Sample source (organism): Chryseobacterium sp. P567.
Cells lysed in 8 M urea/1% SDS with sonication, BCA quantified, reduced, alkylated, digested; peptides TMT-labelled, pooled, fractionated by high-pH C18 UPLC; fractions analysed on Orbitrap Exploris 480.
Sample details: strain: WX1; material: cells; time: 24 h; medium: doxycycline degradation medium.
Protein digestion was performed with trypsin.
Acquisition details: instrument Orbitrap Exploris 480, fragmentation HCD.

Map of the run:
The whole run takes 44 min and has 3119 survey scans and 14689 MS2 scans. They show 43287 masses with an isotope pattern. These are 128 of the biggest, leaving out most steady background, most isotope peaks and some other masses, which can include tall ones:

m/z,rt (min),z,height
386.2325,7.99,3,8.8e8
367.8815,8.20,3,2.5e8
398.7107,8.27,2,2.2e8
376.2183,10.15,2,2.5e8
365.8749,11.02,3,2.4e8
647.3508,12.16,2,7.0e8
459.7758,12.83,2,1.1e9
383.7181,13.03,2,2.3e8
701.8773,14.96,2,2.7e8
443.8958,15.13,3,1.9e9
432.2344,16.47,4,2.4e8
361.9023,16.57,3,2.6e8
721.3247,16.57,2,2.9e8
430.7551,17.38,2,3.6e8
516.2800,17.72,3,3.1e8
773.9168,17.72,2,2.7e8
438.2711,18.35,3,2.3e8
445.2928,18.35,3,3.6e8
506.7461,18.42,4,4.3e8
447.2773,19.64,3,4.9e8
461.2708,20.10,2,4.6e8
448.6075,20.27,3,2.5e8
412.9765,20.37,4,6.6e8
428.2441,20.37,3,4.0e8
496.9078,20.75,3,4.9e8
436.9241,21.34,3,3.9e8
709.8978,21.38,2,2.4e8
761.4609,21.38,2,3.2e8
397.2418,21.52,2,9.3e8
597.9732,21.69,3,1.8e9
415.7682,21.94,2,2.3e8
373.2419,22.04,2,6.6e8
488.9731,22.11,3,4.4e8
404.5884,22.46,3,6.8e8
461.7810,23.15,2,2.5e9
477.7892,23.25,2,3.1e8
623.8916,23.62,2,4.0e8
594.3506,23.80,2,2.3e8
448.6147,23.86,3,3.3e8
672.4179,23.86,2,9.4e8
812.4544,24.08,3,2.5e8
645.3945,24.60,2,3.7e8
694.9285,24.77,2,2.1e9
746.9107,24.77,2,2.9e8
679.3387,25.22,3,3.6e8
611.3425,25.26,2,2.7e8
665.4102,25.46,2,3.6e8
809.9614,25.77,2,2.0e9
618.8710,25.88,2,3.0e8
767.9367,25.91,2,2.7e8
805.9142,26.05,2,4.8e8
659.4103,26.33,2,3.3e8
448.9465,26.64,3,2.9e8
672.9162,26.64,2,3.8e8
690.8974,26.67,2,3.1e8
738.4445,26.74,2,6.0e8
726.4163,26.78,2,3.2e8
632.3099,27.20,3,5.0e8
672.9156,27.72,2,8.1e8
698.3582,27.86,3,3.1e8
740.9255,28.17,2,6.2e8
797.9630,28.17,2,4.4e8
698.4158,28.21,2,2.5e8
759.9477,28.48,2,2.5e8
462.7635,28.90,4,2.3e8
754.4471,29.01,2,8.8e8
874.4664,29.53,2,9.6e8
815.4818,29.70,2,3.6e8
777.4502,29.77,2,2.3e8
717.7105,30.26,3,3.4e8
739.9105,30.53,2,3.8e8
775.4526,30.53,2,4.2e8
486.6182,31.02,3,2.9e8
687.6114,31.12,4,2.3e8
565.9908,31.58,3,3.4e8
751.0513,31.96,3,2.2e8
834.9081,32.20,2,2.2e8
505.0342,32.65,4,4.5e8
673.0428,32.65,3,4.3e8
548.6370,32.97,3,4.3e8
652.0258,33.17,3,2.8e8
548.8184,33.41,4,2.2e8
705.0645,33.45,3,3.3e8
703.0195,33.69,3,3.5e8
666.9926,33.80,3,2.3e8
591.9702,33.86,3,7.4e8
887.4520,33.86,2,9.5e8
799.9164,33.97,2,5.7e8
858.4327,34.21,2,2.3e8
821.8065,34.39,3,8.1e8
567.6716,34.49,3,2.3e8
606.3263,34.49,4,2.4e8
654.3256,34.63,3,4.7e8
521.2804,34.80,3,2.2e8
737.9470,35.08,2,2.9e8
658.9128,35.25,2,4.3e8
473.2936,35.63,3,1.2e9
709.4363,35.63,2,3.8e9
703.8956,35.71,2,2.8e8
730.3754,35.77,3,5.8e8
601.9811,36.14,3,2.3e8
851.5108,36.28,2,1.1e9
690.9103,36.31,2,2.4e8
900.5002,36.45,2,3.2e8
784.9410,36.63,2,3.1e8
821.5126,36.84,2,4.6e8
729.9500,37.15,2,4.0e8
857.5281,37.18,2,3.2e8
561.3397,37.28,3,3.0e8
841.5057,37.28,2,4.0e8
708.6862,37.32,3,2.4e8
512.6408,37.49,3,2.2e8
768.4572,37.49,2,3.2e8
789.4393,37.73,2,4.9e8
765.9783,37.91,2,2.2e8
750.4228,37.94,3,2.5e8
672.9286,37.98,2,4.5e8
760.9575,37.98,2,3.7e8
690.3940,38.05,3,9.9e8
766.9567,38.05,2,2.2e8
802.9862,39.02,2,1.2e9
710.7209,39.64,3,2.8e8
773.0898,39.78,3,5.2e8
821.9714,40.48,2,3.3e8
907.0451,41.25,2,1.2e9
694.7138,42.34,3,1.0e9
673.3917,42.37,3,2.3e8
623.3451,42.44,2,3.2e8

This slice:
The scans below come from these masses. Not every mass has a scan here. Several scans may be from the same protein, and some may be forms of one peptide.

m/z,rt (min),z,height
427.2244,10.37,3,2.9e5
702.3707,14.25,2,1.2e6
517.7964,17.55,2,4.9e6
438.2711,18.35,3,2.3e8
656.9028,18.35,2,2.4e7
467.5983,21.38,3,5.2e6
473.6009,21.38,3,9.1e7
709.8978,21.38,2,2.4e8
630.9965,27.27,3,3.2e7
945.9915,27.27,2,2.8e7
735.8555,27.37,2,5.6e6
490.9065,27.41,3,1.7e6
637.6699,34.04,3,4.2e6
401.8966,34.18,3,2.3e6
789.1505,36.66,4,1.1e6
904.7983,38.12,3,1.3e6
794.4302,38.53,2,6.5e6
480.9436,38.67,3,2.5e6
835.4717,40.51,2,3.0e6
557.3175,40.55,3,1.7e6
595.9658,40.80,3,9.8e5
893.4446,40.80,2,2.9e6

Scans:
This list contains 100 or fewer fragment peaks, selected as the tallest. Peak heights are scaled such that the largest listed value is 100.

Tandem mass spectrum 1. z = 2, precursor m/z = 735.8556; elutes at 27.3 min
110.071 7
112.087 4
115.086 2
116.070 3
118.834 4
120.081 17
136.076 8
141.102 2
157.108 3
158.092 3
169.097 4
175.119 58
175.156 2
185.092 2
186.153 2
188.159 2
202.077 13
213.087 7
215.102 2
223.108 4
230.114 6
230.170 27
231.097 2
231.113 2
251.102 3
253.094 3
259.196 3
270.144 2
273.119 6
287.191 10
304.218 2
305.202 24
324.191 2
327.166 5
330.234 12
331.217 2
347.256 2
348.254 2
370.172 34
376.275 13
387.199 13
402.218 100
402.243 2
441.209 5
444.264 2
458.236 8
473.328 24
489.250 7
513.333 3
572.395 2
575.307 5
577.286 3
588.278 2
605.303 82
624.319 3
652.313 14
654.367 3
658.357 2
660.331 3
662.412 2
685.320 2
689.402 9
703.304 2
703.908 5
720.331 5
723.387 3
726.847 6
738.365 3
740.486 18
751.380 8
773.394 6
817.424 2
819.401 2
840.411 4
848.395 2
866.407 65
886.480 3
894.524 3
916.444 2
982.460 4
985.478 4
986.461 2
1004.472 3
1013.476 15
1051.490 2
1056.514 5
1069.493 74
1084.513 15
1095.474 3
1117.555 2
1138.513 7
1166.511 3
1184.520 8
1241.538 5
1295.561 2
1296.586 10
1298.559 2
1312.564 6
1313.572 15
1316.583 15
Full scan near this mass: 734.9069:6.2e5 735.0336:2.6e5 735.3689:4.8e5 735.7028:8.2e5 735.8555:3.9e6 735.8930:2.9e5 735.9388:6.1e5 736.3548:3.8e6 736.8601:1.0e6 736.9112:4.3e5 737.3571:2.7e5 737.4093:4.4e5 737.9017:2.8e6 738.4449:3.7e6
Annotated peaks: {"imm. R-NH3": 112.087, "imm. F": 120.081, "imm. Y": 136.076, "int AP-CO": 141.102, "y1-H2O": 157.108, "y1-NH3": 158.092, "int AP": 169.097, "y1": 175.119, "int PD-CO": 185.092, "int PD": 213.087, "int VD": 215.102, "int SY-CO": 223.108, "intact tag": 230.170, "int SY": 251.102, "a1": 259.196, "y2-NH3": 273.119, "b1": 287.191, "y3-NH3": 370.172, "y3": 387.199, "b2": 402.218, "y4-NH3": 441.209, "y4": 458.236, "b3": 489.250, "y5-NH3": 588.278, "y5": 605.303, "a4": 624.319, "b4": 652.313, "y6-NH3": 703.304, "y6": 720.331, "a5": 723.387, "precursor-H2O++": 726.847, "b5": 751.380, "y7": 819.401, "b6-H2O": 848.395, "b6": 866.407, "y8": 982.460, "a7": 985.478, "b7": 1013.476, "y9-H2O": 1051.490, "a8": 1056.514, "y9": 1069.493, "b8": 1084.513, "y10-H2O": 1166.511, "y10": 1184.520, "b10": 1296.586}
Top candidate: [+229.1629]-GN[+0.9840]SYVDFAPDR (secure, 99%)
Protein: Aconitate hydratase A (AOB46_09485, A0A0N0ZYA3, Chryseobacterium indologenes)

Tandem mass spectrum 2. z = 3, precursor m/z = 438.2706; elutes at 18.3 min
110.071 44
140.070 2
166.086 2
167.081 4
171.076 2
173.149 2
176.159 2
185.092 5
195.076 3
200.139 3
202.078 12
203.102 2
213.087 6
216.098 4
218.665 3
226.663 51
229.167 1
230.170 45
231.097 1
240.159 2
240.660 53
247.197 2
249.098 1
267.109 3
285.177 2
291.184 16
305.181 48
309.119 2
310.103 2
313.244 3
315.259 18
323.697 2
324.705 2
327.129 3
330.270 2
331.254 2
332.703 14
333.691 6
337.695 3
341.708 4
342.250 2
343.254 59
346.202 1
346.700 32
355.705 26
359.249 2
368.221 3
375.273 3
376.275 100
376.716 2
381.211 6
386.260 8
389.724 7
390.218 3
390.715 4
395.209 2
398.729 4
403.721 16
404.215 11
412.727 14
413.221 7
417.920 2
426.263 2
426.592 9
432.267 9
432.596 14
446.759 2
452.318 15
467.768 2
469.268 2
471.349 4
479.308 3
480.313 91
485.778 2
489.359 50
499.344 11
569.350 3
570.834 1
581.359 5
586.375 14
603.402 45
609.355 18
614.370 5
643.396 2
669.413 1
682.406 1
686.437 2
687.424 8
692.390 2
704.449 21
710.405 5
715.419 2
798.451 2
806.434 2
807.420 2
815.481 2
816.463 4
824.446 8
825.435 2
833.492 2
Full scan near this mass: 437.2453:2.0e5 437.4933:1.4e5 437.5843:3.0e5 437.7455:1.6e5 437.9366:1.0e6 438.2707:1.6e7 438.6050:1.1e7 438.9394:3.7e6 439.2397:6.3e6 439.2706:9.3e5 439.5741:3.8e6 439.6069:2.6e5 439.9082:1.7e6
Annotated peaks: {"imm. H": 110.071, "int ET-CO": 203.102, "int ET-H2O": 213.087, "int TN": 216.098, "intact tag": 230.170, "int ET": 231.097, "b2++": 240.660, "int HE-H2O": 249.098, "int HE": 267.109, "b3++": 305.181, "a1": 315.259, "b1": 343.254, "b4-H2O++": 346.700, "b4++": 355.705, "y1-NH3": 359.249, "y1": 376.275, "b5-H2O++": 403.721, "b5-NH3++": 404.215, "b5++": 412.727, "precursor-H2O+++": 432.267, "precursor-NH3+++": 432.596, "a2": 452.318, "b6++": 469.268, "y2-H2O": 471.349, "b2": 480.313, "y6++": 485.778, "y2": 489.359, "a3": 581.359, "y3-NH3": 586.375, "y3": 603.402, "b3": 609.355, "a4": 682.406, "y4-H2O": 686.437, "y4-NH3": 687.424, "b4-H2O": 692.390, "y4": 704.449, "b4": 710.405, "b5-H2O": 806.434, "b5-NH3": 807.420, "y5-H2O": 815.481, "y5-NH3": 816.463, "b5": 824.446, "y5": 833.492}
Top candidate: [+229.1629]-IHETNLK[+229.1629] (secure, 99%)
Protein: Aconitate hydratase A (AOB46_09485, A0A0N0ZYA3, Chryseobacterium indologenes)

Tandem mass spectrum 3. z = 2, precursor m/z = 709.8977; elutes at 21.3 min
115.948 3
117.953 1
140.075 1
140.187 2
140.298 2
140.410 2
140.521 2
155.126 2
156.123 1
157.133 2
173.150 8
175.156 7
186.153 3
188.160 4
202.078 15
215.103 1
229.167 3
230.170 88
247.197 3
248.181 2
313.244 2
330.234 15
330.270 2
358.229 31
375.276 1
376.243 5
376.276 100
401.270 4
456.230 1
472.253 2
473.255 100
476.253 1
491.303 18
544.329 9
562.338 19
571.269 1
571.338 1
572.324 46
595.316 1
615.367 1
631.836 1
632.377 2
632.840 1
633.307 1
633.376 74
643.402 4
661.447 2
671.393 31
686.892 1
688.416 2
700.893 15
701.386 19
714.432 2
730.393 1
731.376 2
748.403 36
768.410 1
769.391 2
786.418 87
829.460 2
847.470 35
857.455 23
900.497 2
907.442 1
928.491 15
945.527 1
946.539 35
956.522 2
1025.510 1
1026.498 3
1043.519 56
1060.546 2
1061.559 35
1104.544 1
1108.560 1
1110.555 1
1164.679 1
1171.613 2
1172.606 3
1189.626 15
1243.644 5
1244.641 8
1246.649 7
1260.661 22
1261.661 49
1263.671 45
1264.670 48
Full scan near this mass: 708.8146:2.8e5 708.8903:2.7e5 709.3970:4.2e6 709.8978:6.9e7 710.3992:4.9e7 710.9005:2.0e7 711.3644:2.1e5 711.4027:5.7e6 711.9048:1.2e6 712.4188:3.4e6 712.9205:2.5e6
Annotated peaks: {"int DV": 215.103, "intact tag": 230.170, "a1": 330.234, "b1": 358.229, "y1": 376.276, "b2-NH3": 456.230, "b2": 473.255, "y2": 491.303, "a3": 544.329, "y3": 562.338, "b3": 572.324, "y4-H2O": 615.367, "y4": 633.376, "a4": 643.402, "b4": 671.393, "precursor-H2O++": 700.893, "precursor-NH3++": 701.386, "y5-H2O": 730.393, "y5-NH3": 731.376, "y5": 748.403, "b5-H2O": 768.410, "b5-NH3": 769.391, "b5": 786.418, "y6-H2O": 829.460, "y6": 847.470, "b6": 857.455, "a7": 900.497, "b7": 928.491, "y7": 946.539, "b8-H2O": 1025.510, "b8-NH3": 1026.498, "b8": 1043.519, "y8": 1061.559}
Top candidate: [+229.1629]-QDVVDAADK[+229.1629] (secure, 99%)
Protein: Aconitate hydratase A (AOB46_09485, A0A0N0ZYA3, Chryseobacterium indologenes)

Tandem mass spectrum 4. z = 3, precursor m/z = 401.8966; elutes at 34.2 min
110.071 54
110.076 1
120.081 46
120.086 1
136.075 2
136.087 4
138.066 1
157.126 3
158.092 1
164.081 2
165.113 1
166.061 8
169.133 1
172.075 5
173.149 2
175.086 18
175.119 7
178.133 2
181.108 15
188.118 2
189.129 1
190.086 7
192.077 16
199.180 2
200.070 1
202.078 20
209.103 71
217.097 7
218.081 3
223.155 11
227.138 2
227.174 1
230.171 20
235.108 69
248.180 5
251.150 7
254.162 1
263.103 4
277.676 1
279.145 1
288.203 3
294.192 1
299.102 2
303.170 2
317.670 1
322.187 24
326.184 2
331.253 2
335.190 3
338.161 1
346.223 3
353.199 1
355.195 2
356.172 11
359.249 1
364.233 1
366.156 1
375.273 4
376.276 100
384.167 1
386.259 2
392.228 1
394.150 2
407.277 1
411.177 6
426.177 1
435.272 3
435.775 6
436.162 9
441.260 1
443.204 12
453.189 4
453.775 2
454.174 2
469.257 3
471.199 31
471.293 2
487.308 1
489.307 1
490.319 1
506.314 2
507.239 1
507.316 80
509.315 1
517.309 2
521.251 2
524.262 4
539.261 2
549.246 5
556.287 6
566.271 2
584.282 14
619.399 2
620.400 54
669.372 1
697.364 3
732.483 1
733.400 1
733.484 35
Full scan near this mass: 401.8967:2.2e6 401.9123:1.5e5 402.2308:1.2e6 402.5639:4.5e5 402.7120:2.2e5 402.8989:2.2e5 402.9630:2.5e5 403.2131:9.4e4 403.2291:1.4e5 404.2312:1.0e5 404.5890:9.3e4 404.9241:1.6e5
Annotated peaks: {"imm. H": 110.071, "imm. F": 120.081, "int AH-CO": 181.108, "int IL-CO": 199.180, "int AH": 209.103, "int HI-CO": 223.155, "int IL": 227.174, "intact tag": 230.171, "a2": 235.108, "int HI": 251.150, "y2++": 254.162, "b2": 263.103, "int AHI": 322.187, "int FAH": 356.172, "y1-NH3": 359.249, "int HIL": 364.233, "y1": 376.276, "int AHIL": 435.272, "y5++": 435.775, "a4": 443.204, "b4-H2O": 453.189, "int FAHI": 469.257, "b4": 471.199, "y6++": 471.293, "y2-H2O": 489.307, "y2": 507.316, "a5": 556.287, "b5-H2O": 566.271, "b5": 584.282, "y3": 620.400, "a6": 669.372, "b6": 697.364, "y4": 733.484}
Top candidate: DFAHILMK[+229.1629] (probable, 95%)
Protein: DNA ligase (ATP) (ligD, A0AAD0YWT0, Chryseobacterium indologenes)

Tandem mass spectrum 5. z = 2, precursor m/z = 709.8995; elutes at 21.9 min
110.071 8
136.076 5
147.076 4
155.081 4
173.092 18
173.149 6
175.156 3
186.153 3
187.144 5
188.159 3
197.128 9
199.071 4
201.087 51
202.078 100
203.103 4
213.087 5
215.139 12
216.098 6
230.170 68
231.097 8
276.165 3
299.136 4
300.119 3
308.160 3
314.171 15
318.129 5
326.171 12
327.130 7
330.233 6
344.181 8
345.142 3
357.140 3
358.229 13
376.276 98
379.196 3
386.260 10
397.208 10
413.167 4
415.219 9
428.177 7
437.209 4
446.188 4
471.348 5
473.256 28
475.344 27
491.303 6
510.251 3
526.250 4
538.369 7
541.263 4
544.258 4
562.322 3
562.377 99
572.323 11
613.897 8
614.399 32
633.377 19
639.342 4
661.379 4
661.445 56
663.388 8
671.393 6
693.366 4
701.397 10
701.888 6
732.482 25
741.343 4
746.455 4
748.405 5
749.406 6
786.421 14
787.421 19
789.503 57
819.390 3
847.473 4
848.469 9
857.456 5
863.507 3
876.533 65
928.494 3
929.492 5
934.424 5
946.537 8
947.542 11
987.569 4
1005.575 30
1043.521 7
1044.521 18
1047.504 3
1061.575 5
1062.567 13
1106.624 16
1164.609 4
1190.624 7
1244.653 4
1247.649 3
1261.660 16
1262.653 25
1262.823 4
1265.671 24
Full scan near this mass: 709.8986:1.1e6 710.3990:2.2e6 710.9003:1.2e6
The same precursor as scan 3. Shared peaks include scan 3's b8, y1, y2, y4, y5, y6, y7 and y8.
Annotated peaks: {"intact tag": 230.170, "a1": 330.233, "b1": 358.229, "y1": 376.276, "b2": 473.256, "y2": 491.303, "b3": 572.323, "y4": 633.377, "b4": 671.393, "y5": 748.405, "b5": 786.421, "y6": 847.473, "b6": 857.456, "b7": 928.494, "y7": 946.537, "b8": 1043.521, "y8": 1061.575}
Top candidate: [+229.1629]-QDVVDAADK[+229.1629] (secure, 99%)
Protein: Aconitate hydratase A (AOB46_09485, A0A0N0ZYA3, Chryseobacterium indologenes)

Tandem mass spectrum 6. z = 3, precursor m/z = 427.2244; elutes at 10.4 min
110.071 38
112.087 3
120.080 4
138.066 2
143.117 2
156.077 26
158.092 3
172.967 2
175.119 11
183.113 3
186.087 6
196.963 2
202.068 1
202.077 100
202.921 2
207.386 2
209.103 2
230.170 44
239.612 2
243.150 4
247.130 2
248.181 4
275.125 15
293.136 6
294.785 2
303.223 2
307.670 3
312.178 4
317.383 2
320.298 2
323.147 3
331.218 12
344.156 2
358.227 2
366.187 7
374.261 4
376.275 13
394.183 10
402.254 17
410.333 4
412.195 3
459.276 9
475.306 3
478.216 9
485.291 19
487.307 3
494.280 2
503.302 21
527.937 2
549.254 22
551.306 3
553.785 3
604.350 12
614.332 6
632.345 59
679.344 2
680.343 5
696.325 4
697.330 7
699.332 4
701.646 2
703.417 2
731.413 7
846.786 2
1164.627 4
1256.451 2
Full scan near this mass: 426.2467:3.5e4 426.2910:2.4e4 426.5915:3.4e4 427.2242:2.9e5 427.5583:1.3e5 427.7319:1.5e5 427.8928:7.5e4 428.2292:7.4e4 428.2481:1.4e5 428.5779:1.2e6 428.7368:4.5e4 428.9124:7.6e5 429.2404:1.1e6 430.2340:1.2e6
Annotated peaks: {"imm. H": 110.071, "y1-H2O": 138.066, "y1": 156.077, "int AN-CO": 158.092, "int AN": 186.087, "int AH": 209.103, "intact tag": 230.170, "y4++": 239.612, "y2-H2O": 275.125, "y2": 293.136, "a1": 303.223, "int NAH": 323.147, "b1": 331.218, "a2": 374.261, "int ANAH": 394.183, "b2": 402.254, "a3": 475.306, "y4": 478.216, "b3-H2O": 485.291, "b3": 503.302, "y5": 549.254, "a4": 604.350, "b4-H2O": 614.332, "b4": 632.345, "a5": 703.417, "b5": 731.413}
Top candidate: [+229.1629]-TATEVANAHH (secure, 99%)
Protein: chorismate mutase (EU348_21155, A0A411DT62, Chryseobacterium indologenes)

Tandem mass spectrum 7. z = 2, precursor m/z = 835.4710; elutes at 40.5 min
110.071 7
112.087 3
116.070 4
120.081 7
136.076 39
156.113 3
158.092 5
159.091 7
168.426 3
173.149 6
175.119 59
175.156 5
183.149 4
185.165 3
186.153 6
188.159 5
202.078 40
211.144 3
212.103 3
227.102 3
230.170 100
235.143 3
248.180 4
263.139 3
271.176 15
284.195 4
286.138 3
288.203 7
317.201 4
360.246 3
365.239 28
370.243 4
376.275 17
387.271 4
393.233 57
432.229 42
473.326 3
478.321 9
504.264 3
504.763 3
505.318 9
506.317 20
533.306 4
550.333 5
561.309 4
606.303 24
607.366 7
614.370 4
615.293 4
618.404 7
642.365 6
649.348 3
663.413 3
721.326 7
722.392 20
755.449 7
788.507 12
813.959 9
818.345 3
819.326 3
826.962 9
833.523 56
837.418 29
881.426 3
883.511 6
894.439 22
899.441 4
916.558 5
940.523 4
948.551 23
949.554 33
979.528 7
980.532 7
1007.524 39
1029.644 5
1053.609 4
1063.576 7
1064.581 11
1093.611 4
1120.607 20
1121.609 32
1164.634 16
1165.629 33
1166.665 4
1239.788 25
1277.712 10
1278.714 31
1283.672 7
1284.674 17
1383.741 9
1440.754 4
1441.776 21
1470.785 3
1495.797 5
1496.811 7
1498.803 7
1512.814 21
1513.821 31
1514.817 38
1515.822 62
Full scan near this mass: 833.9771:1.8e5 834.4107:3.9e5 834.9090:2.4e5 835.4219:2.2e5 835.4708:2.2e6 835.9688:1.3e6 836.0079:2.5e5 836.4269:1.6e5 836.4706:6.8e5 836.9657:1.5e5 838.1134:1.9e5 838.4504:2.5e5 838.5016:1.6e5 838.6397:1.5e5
Annotated peaks: {"imm. R-NH3": 112.087, "imm. Y": 136.076, "y1-NH3": 158.092, "y1": 175.119, "intact tag": 230.170, "y2-NH3": 271.176, "int GLI": 284.195, "int DGL": 286.138, "y2": 288.203, "a1": 365.239, "y3-NH3": 370.243, "y3": 387.271, "b1": 393.233, "a2": 478.321, "b2": 506.317, "y4-NH3": 533.306, "y4": 550.333, "b3": 607.366, "y5": 663.413, "b4": 722.392, "precursor-NH3++": 826.962, "y7": 833.523, "b5": 837.418, "b6": 894.439, "y8": 948.551, "a7": 979.528, "a7 isotope": 980.532, "b7": 1007.524, "y9": 1063.576, "b8": 1120.607, "y10": 1164.634, "y11": 1277.712, "b9": 1283.672}
Top candidate: [+229.1629]-YITDDGLIYVIR (secure, 99%)
Protein: M42 family peptidase (EU348_21195, A0A411DT69, Chryseobacterium indologenes)

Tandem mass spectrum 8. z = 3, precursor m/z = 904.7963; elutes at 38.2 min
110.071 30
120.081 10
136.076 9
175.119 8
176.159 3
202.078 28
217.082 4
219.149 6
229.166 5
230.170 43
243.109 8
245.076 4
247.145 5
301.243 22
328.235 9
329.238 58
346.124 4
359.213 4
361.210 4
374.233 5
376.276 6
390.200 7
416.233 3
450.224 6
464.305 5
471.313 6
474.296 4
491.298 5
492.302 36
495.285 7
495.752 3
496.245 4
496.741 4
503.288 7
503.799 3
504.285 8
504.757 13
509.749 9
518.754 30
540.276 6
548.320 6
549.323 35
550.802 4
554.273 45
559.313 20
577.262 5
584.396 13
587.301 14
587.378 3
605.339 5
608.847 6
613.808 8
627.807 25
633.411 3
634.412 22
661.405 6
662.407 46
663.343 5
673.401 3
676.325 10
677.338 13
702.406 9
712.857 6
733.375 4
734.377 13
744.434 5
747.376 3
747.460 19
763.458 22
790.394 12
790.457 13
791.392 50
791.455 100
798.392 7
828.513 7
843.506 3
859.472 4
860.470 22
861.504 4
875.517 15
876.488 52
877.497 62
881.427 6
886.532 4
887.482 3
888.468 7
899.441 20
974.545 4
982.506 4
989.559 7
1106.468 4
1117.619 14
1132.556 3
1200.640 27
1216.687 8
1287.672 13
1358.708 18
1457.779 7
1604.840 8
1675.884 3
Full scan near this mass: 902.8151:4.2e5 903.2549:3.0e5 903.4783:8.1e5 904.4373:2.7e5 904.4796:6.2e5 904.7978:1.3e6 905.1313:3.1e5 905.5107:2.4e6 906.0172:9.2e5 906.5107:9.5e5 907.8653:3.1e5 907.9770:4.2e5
Annotated peaks: {"imm. H": 110.071, "imm. F": 120.081, "y1": 175.119, "intact tag": 230.170, "b2": 416.233, "b8-H2O++": 509.749, "b8++": 518.754, "b9++": 554.273, "b4": 587.301, "b10++": 627.807, "y7": 673.401, "b11++": 677.338, "b12++": 712.857, "y8": 744.434, "b13-H2O++": 747.376, "b6": 798.392, "y9": 843.506, "b7-H2O": 881.427, "b7": 899.441, "y10": 974.545, "y12": 1200.640, "y13": 1287.672, "y14": 1358.708, "y15": 1457.779, "y16": 1604.840, "y17": 1675.884}
Top candidate: [+229.1629]-ADGNPNTHAFVASPEMVAAVAISGR selected as M+1 (secure, 99%)
Protein: Aconitate hydratase A (AOB46_09485, A0A0N0ZYA3, Chryseobacterium indologenes)

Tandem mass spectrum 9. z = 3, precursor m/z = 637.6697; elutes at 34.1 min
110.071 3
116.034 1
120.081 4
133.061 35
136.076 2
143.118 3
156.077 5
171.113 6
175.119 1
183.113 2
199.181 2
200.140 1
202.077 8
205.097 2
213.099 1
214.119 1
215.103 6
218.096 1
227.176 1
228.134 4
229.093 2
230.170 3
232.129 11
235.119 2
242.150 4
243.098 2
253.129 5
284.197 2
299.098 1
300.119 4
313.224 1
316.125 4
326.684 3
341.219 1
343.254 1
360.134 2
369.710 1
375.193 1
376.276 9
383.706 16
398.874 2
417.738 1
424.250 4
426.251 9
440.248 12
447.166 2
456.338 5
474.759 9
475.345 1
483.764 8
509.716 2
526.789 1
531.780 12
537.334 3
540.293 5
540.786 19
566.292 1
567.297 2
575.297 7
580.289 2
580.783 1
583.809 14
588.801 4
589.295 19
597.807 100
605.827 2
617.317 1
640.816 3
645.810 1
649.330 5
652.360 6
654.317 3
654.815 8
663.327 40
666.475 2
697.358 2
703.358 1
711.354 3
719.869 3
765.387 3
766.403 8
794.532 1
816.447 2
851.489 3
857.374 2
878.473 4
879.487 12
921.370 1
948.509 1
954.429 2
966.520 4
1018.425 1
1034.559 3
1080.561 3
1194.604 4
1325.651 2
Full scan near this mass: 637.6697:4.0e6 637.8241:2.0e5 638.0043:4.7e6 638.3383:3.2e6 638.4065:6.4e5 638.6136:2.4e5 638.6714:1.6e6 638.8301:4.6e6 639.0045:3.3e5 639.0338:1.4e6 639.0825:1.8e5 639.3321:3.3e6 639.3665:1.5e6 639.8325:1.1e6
Annotated peaks: {"imm. H": 110.071, "y1-NH3": 116.034, "y1": 133.061, "int IG-CO": 143.118, "int IG": 171.113, "int LI-CO": 199.181, "int NI-CO": 200.140, "y2-H2O": 214.119, "y2-NH3": 215.103, "int LI": 227.176, "int NI": 228.134, "int NN": 229.093, "intact tag": 230.170, "y2": 232.129, "int IGA": 242.150, "int LIG": 284.197, "int SNN": 316.125, "b4++": 326.684, "int IGAV": 341.219, "int NNM": 360.134, "b5-NH3++": 375.193, "b5++": 383.706, "b2": 424.250, "b6++": 440.248, "int SNNM": 447.166, "b7-H2O++": 474.759, "b7++": 483.764, "b8-H2O++": 531.780, "b3": 537.334, "b8++": 540.786, "b9-H2O++": 588.801, "b9-NH3++": 589.295, "b9++": 597.807, "b4": 652.360, "b10-H2O++": 654.317, "b10-NH3++": 654.815, "b10++": 663.327, "b11-NH3++": 711.354, "b11++": 719.869, "b5": 766.403, "a6": 851.489, "b6": 879.487, "b7-H2O": 948.509, "b7": 966.520, "b8": 1080.561, "b9": 1194.604, "b10": 1325.651}
Top candidate: [+229.1629]-GHLDNISNNMLIGAVN (secure, 99%)
Protein: Aconitate hydratase A (AOB46_09485, A0A0N0ZYA3, Chryseobacterium indologenes)

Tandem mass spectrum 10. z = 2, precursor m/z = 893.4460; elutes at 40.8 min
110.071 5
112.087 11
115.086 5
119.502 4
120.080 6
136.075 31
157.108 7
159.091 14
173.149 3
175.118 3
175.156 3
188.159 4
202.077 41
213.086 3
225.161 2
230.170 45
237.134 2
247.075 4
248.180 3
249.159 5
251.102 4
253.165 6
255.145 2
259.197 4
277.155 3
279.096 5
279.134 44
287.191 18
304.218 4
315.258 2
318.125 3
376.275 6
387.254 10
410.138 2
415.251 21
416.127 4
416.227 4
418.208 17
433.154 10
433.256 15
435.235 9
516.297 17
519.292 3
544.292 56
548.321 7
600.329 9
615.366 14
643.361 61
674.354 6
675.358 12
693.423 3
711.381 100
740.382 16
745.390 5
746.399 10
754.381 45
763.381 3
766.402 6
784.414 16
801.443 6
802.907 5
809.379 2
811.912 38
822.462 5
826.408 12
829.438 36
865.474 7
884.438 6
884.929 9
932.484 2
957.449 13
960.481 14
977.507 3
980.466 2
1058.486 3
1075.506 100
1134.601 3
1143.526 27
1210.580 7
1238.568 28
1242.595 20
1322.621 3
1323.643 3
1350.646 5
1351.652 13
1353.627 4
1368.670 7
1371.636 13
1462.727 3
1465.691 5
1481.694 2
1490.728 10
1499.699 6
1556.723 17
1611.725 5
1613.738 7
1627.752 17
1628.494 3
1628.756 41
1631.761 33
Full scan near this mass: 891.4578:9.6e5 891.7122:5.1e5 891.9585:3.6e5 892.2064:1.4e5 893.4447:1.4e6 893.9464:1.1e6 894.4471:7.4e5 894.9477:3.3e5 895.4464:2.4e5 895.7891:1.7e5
Annotated peaks: {"imm. R-NH3": 112.087, "imm. Y": 136.075, "imm. W": 159.091, "intact tag": 230.170, "int MD": 247.075, "int YI-CO": 249.159, "int DY-CO": 251.102, "a1": 259.197, "int YI": 277.155, "int DY": 279.096, "y2": 279.134, "b1": 287.191, "int WM": 318.125, "a2": 387.254, "int MDY": 410.138, "b2": 415.251, "y3-NH3": 418.208, "int WMD": 433.154, "int YIR": 433.256, "y3": 435.235, "a3": 516.297, "b3": 544.292, "y4": 548.321, "a4": 615.366, "b4": 643.361, "y5": 711.381, "b10++": 754.381, "a5": 801.443, "b11++": 802.907, "y6-NH3": 809.379, "y6": 826.408, "b5": 829.438, "precursor-H2O++": 884.438, "precursor-NH3++": 884.929, "a6": 932.484, "y7": 957.449, "b6": 960.481, "b7-NH3": 1058.486, "b7": 1075.506, "y8": 1143.526, "a8": 1210.580, "b8": 1238.568, "y9": 1242.595, "b9": 1351.652, "y10-H2O": 1353.627, "y10": 1371.636, "y11-H2O": 1481.694, "b10-NH3": 1490.728, "y11": 1499.699}
Top candidate: [+229.1629]-GQEVWMDYIRPY (secure, 99%)
Protein: M42 family peptidase (EU348_21195, A0A411DT69, Chryseobacterium indologenes)

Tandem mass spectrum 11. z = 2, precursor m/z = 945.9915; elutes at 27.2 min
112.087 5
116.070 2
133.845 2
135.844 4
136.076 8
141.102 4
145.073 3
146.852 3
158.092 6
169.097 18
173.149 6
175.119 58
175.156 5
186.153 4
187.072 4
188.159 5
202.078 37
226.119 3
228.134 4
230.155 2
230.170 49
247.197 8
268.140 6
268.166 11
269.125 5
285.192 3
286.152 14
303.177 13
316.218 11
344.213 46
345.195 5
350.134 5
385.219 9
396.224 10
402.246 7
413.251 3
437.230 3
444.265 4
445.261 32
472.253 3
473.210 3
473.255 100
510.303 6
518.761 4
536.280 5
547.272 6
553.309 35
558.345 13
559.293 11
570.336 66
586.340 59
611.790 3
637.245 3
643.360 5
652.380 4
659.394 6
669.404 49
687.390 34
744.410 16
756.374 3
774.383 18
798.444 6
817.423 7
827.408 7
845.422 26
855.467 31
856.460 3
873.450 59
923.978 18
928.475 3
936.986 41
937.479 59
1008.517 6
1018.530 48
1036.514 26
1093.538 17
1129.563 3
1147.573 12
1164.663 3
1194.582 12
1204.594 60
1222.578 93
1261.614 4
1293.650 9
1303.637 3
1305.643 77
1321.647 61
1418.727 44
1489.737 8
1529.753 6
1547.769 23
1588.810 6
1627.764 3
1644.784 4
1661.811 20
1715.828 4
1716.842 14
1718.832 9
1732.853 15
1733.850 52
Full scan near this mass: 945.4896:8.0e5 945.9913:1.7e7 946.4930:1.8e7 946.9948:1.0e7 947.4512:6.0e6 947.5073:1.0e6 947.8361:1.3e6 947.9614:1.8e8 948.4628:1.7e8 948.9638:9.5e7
Annotated peaks: {"imm. R-NH3": 112.087, "imm. Y": 136.076, "int PA-CO": 141.102, "y1-NH3": 158.092, "int PA": 169.097, "y1": 175.119, "int GE": 187.072, "int VQ": 228.134, "intact tag": 230.170, "int VPA": 268.166, "y2-NH3": 286.152, "y2": 303.177, "a1": 316.218, "b1": 344.213, "int GEY": 350.134, "y3-NH3": 385.219, "int PAVQ": 396.224, "y3": 402.246, "a2": 445.261, "b2": 473.255, "y5-NH3": 553.309, "a3": 558.345, "y5": 570.336, "b3": 586.340, "y6-NH3": 652.380, "a4": 659.394, "y6": 669.404, "b4": 687.390, "b5": 744.410, "y14++": 774.383, "y7": 798.444, "y8": 855.467, "b6": 873.450, "precursor-H2O++": 936.986, "precursor-NH3++": 937.479, "a7": 1008.517, "y9": 1018.530, "b7": 1036.514, "b8": 1093.538, "y10-H2O": 1129.563, "y10": 1147.573, "a9": 1194.582, "y11": 1204.594, "b9": 1222.578, "a10": 1293.650, "b10-H2O": 1303.637, "y12": 1305.643, "b10": 1321.647, "b12": 1489.737, "y14-H2O": 1529.753, "y14": 1547.769, "b13": 1588.810}
Top candidate: [+229.1629]-NELTGEYGEVPAVQR (secure, 99%)
Protein: Aconitate hydratase A (AOB46_09485, A0A0N0ZYA3, Chryseobacterium indologenes)

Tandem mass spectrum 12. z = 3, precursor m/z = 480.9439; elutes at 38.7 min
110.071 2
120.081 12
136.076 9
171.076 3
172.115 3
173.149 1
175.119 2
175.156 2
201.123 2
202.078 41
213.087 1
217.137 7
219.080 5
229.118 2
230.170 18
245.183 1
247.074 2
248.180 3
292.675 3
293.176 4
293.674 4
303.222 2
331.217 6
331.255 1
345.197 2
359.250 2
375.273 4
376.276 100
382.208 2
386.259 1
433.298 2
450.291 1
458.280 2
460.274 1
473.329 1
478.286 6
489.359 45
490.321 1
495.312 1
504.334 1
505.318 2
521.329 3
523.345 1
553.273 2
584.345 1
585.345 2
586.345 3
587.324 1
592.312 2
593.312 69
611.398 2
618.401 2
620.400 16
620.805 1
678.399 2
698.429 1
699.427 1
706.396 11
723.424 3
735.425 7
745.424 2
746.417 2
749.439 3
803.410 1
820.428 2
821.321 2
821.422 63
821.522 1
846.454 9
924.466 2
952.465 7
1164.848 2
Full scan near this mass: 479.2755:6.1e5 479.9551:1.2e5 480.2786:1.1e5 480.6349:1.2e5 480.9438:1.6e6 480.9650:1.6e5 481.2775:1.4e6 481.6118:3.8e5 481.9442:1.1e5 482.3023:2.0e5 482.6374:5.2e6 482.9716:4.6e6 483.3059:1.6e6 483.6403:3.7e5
Annotated peaks: {"imm. F": 120.081, "int DI-CO": 201.123, "int DM-CO": 219.080, "int DI": 229.118, "intact tag": 230.170, "y2++": 245.183, "int DM": 247.074, "a1": 303.222, "b1": 331.217, "y1-NH3": 359.250, "y1": 376.276, "a2": 450.291, "b2-H2O": 460.274, "b2": 478.286, "y2": 489.359, "b3": 593.312, "y3": 620.400, "a4": 678.399, "b4": 706.396, "y4": 735.425, "b5-H2O": 803.410, "b5": 821.422, "a6": 924.466, "b6": 952.465}
Top candidate: [+229.1629]-TFDIDMIK[+229.1629] (probable, 95%)
Protein: Aconitate hydratase A (AOB46_09485, A0A0N0ZYA3, Chryseobacterium indologenes)

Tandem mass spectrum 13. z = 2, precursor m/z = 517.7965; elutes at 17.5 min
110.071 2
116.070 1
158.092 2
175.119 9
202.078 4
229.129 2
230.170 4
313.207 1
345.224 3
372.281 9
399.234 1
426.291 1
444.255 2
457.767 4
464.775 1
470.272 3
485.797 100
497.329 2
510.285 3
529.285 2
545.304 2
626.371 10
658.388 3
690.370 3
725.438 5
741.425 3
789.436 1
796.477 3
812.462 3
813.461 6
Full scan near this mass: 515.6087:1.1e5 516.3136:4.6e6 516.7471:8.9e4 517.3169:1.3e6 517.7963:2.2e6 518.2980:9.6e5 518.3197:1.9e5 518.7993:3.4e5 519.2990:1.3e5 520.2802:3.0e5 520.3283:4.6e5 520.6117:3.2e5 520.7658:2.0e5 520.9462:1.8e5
Annotated peaks: {"y1-NH3": 158.092, "y1": 175.119, "y2-NH3": 229.129, "intact tag": 230.170, "y3": 345.224, "b2-CH4SO": 426.291, "precursor-CH4SO++": 485.797, "b3-CH4SO": 497.329, "y5": 545.304, "b4-CH4SO": 626.371, "y6": 658.388, "b4": 690.370, "b5-CH4SO": 725.438, "b5": 789.436, "b6-CH4SO": 796.477}
Top candidate: [+229.1629]-M[+15.9949]IAEVAR (probable, 90%)
Protein: M42 family peptidase (EU348_21195, A0A411DT69, Chryseobacterium indologenes)

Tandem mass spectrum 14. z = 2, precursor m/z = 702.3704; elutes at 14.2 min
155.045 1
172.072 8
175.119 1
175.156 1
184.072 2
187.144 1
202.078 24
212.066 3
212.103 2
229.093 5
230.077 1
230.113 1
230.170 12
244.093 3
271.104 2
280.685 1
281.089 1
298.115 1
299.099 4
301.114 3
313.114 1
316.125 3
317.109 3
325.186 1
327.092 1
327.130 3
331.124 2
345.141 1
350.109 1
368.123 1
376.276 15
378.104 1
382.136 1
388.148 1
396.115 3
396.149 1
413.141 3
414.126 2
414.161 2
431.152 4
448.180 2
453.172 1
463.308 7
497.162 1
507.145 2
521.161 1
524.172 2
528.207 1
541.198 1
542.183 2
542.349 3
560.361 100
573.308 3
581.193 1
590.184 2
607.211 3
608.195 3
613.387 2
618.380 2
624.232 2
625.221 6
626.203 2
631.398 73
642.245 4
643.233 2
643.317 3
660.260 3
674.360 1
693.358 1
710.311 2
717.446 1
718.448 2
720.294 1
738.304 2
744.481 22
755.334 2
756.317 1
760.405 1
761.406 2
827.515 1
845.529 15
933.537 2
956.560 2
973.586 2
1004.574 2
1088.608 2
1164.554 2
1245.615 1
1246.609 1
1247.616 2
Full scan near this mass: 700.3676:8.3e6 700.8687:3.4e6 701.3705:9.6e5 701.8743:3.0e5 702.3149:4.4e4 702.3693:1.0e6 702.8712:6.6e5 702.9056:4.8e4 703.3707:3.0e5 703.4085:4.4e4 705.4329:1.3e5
Annotated peaks: {"b2-NH3": 155.045, "b2": 172.072, "b3-NH3": 212.066, "int QT-H2O": 212.103, "b3": 229.093, "int QT": 230.113, "intact tag": 230.170, "int DQ": 244.093, "b4-H2O": 298.115, "b4-NH3": 299.099, "int SDQ-H2O": 313.114, "b4": 316.125, "int GGSD": 317.109, "int DQT-H2O": 327.130, "int SDQ": 331.124, "int DQT": 345.141, "y1": 376.276, "int GSDQ": 388.148, "b5-H2O": 413.141, "b5-NH3": 414.126, "b5": 431.152, "y2": 463.308, "b6-H2O": 541.198, "b6-NH3": 542.183, "y3-H2O": 542.349, "y3": 560.361, "y4-H2O": 613.387, "y4": 631.398, "b7-H2O": 642.245, "b7-NH3": 643.233, "b7": 660.260, "precursor-H2O++": 693.358, "y5": 744.481, "b8-H2O": 755.334, "b8-NH3": 756.317, "y6-H2O": 827.515, "y6": 845.529, "y7-NH3": 956.560, "y7": 973.586, "y8": 1088.608}
Top candidate: NGGSDQTIAPSK[+229.1629] (secure, 99%)
Protein: M42 family peptidase (EU348_21195, A0A411DT69, Chryseobacterium indologenes)

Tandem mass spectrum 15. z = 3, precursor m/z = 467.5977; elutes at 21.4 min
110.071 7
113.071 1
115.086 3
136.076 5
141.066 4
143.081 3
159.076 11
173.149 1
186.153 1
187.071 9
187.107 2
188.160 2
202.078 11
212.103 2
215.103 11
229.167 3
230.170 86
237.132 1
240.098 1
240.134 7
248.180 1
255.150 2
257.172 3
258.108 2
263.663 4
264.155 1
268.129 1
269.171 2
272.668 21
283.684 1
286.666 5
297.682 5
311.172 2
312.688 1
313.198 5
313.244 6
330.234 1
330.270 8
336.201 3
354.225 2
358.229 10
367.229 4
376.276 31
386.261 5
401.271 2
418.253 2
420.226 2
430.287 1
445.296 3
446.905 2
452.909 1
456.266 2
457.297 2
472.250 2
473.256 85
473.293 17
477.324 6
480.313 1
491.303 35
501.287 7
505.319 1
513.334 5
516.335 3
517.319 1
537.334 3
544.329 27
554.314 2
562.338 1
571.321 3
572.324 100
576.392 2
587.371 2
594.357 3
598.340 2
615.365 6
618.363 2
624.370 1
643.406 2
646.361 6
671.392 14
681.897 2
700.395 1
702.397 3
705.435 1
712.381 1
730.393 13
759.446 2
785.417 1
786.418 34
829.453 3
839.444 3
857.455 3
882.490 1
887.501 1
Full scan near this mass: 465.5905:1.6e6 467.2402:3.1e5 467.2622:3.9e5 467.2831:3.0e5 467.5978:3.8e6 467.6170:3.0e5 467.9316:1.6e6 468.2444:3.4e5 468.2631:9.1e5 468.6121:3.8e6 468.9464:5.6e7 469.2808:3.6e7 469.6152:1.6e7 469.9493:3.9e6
Relative to scan 3, this peptide measures about 18.01 Da lighter. The peaks in common include that scan's b1, b2, b3, b4, b5, b6 and y1. Shifted by that mass: that scan's y2 to 473.293, y3 to 544.329, y4 to 615.365, y5 to 730.393.
Annotated peaks: {"int AA-CO": 115.086, "int AA": 143.081, "int DA-CO": 159.076, "int DA": 187.071, "int DV-CO": 187.107, "int DV": 215.103, "intact tag": 230.170, "int AAD[-18.0106]": 240.098, "int DAA": 258.108, "y3-H2O++": 263.663, "y3-NH3++": 264.155, "y3++": 272.668, "a1": 330.234, "b1": 358.229, "y1": 376.276, "y2-NH3": 456.266, "b2": 473.256, "y2": 473.293, "y3": 544.329, "b3-H2O": 554.314, "b3": 572.324, "y4-NH3": 598.340, "y4": 615.365, "b4": 671.392, "y5-H2O": 712.381, "y5": 730.393, "b5": 786.418, "b6-H2O": 839.444, "b6": 857.455}
Top candidate: [+229.1629]-QDVVDAAD[-18.0106]K[+229.1629] (probable, 85%)
Protein: Aconitate hydratase A (AOB46_09485, A0A0N0ZYA3, Chryseobacterium indologenes)

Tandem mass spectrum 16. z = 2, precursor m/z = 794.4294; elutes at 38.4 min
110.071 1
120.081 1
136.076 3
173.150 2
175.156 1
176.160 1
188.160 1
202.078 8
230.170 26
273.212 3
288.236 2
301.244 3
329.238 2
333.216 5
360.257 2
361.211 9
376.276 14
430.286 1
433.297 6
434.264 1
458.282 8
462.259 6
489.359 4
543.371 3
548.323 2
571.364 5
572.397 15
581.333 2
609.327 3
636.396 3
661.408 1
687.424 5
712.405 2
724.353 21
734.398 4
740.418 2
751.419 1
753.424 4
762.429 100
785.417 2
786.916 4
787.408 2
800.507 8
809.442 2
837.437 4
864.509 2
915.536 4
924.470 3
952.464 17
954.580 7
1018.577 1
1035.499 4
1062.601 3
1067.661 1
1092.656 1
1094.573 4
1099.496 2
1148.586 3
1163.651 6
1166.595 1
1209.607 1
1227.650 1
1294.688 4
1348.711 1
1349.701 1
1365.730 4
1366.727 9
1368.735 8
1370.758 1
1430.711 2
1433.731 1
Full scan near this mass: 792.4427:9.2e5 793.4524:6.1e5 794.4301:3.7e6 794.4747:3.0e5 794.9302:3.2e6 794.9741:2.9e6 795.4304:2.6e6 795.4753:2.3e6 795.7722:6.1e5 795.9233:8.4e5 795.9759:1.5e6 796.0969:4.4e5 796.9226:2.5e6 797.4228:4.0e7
Against scan 12, this peptide measures about 147.03 Da heavier. Recurring here: scan 12's y1 and y2. Shifted by that mass: that scan's b6 to 1099.496 (b7 here).
Annotated peaks: {"imm. F": 120.081, "intact tag": 230.170, "a1": 333.216, "b1": 361.211, "y1": 376.276, "a2": 434.264, "b2": 462.259, "y2": 489.359, "y3-CH4SO": 572.397, "a3": 581.333, "b3": 609.327, "y3": 636.396, "y4-CH4SO": 687.424, "b4": 724.353, "y4-NH3": 734.398, "y4": 751.419, "precursor-CH4SO++": 762.429, "precursor-H2O++": 785.417, "y5-CH4SO": 800.507, "a5": 809.442, "b5": 837.437, "y5": 864.509, "y6-CH4SO": 915.536, "a6": 924.470, "b6": 952.464, "b7-CH4SO": 1035.499, "y7-CH4SO": 1062.601, "b7": 1099.496, "b8-CH4SO": 1148.586, "y8-CH4SO": 1163.651, "y8": 1227.650}
Top candidate: [+229.1629]-MTFDIDM[+15.9949]IK[+229.1629] (secure, 99%)
Protein: Aconitate hydratase A (AOB46_09485, A0A0N0ZYA3, Chryseobacterium indologenes)

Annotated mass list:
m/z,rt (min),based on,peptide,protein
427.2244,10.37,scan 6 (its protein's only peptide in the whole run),[+229.1629]-TATEVANAHH,chorismate mutase (A0A411DT62) (rests on one peptide)
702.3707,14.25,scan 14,NGGSDQTIAPSK[+229.1629],M42 family peptidase (A0A411DT69)
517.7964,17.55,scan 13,[+229.1629]-M[+15.9949]IAEVAR,M42 family peptidase (A0A411DT69)
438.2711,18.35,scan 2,[+229.1629]-IHETNLK[+229.1629],Aconitate hydratase A (A0A0N0ZYA3)
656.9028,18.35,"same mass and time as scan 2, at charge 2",[+229.1629]-IHETNLK[+229.1629],Aconitate hydratase A (A0A0N0ZYA3)
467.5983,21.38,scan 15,[+229.1629]-QDVVDAAD[-18.0106]K[+229.1629],Aconitate hydratase A (A0A0N0ZYA3)
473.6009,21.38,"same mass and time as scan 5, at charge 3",[+229.1629]-QDVVDAADK[+229.1629],Aconitate hydratase A (A0A0N0ZYA3)
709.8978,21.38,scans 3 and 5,[+229.1629]-QDVVDAADK[+229.1629],Aconitate hydratase A (A0A0N0ZYA3)
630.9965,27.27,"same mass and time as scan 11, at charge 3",[+229.1629]-NELTGEYGEVPAVQR,Aconitate hydratase A (A0A0N0ZYA3)
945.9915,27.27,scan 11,[+229.1629]-NELTGEYGEVPAVQR,Aconitate hydratase A (A0A0N0ZYA3)
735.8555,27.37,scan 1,[+229.1629]-GN[+0.9840]SYVDFAPDR,Aconitate hydratase A (A0A0N0ZYA3)
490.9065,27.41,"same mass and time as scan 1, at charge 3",[+229.1629]-GN[+0.9840]SYVDFAPDR,Aconitate hydratase A (A0A0N0ZYA3)
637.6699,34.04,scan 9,[+229.1629]-GHLDNISNNMLIGAVN,Aconitate hydratase A (A0A0N0ZYA3)
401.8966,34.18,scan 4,DFAHILMK[+229.1629],ligD
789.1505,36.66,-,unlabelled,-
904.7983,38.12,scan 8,[+229.1629]-ADGNPNTHAFVASPEMVAAVAISGR selected as M+1,Aconitate hydratase A (A0A0N0ZYA3)
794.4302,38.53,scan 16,[+229.1629]-MTFDIDM[+15.9949]IK[+229.1629],Aconitate hydratase A (A0A0N0ZYA3)
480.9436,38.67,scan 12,[+229.1629]-TFDIDMIK[+229.1629],Aconitate hydratase A (A0A0N0ZYA3)
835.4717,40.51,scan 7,[+229.1629]-YITDDGLIYVIR,M42 family peptidase (A0A411DT69)
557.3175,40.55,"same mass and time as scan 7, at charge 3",[+229.1629]-YITDDGLIYVIR,M42 family peptidase (A0A411DT69)
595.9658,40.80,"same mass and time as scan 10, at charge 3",[+229.1629]-GQEVWMDYIRPY,M42 family peptidase (A0A411DT69)
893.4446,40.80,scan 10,[+229.1629]-GQEVWMDYIRPY,M42 family peptidase (A0A411DT69)

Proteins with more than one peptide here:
- Scans 1, 2, 3, 5, 8, 9, 11, 12, 15 and 16: 8 peptides of Aconitate hydratase A (AOB46_09485, A0A0N0ZYA3, Chryseobacterium indologenes). These scans cover residues 1-9, 53-63, 281-289, 455-479, 583-598, 609-623 and 669-675 of its 756 residues.
- Scans 7, 10, 13 and 14: 4 peptides of M42 family peptidase (EU348_21195, A0A411DT69, Chryseobacterium indologenes). These scans cover residues 27-38, 77-100 and 186-192 of its 357 residues.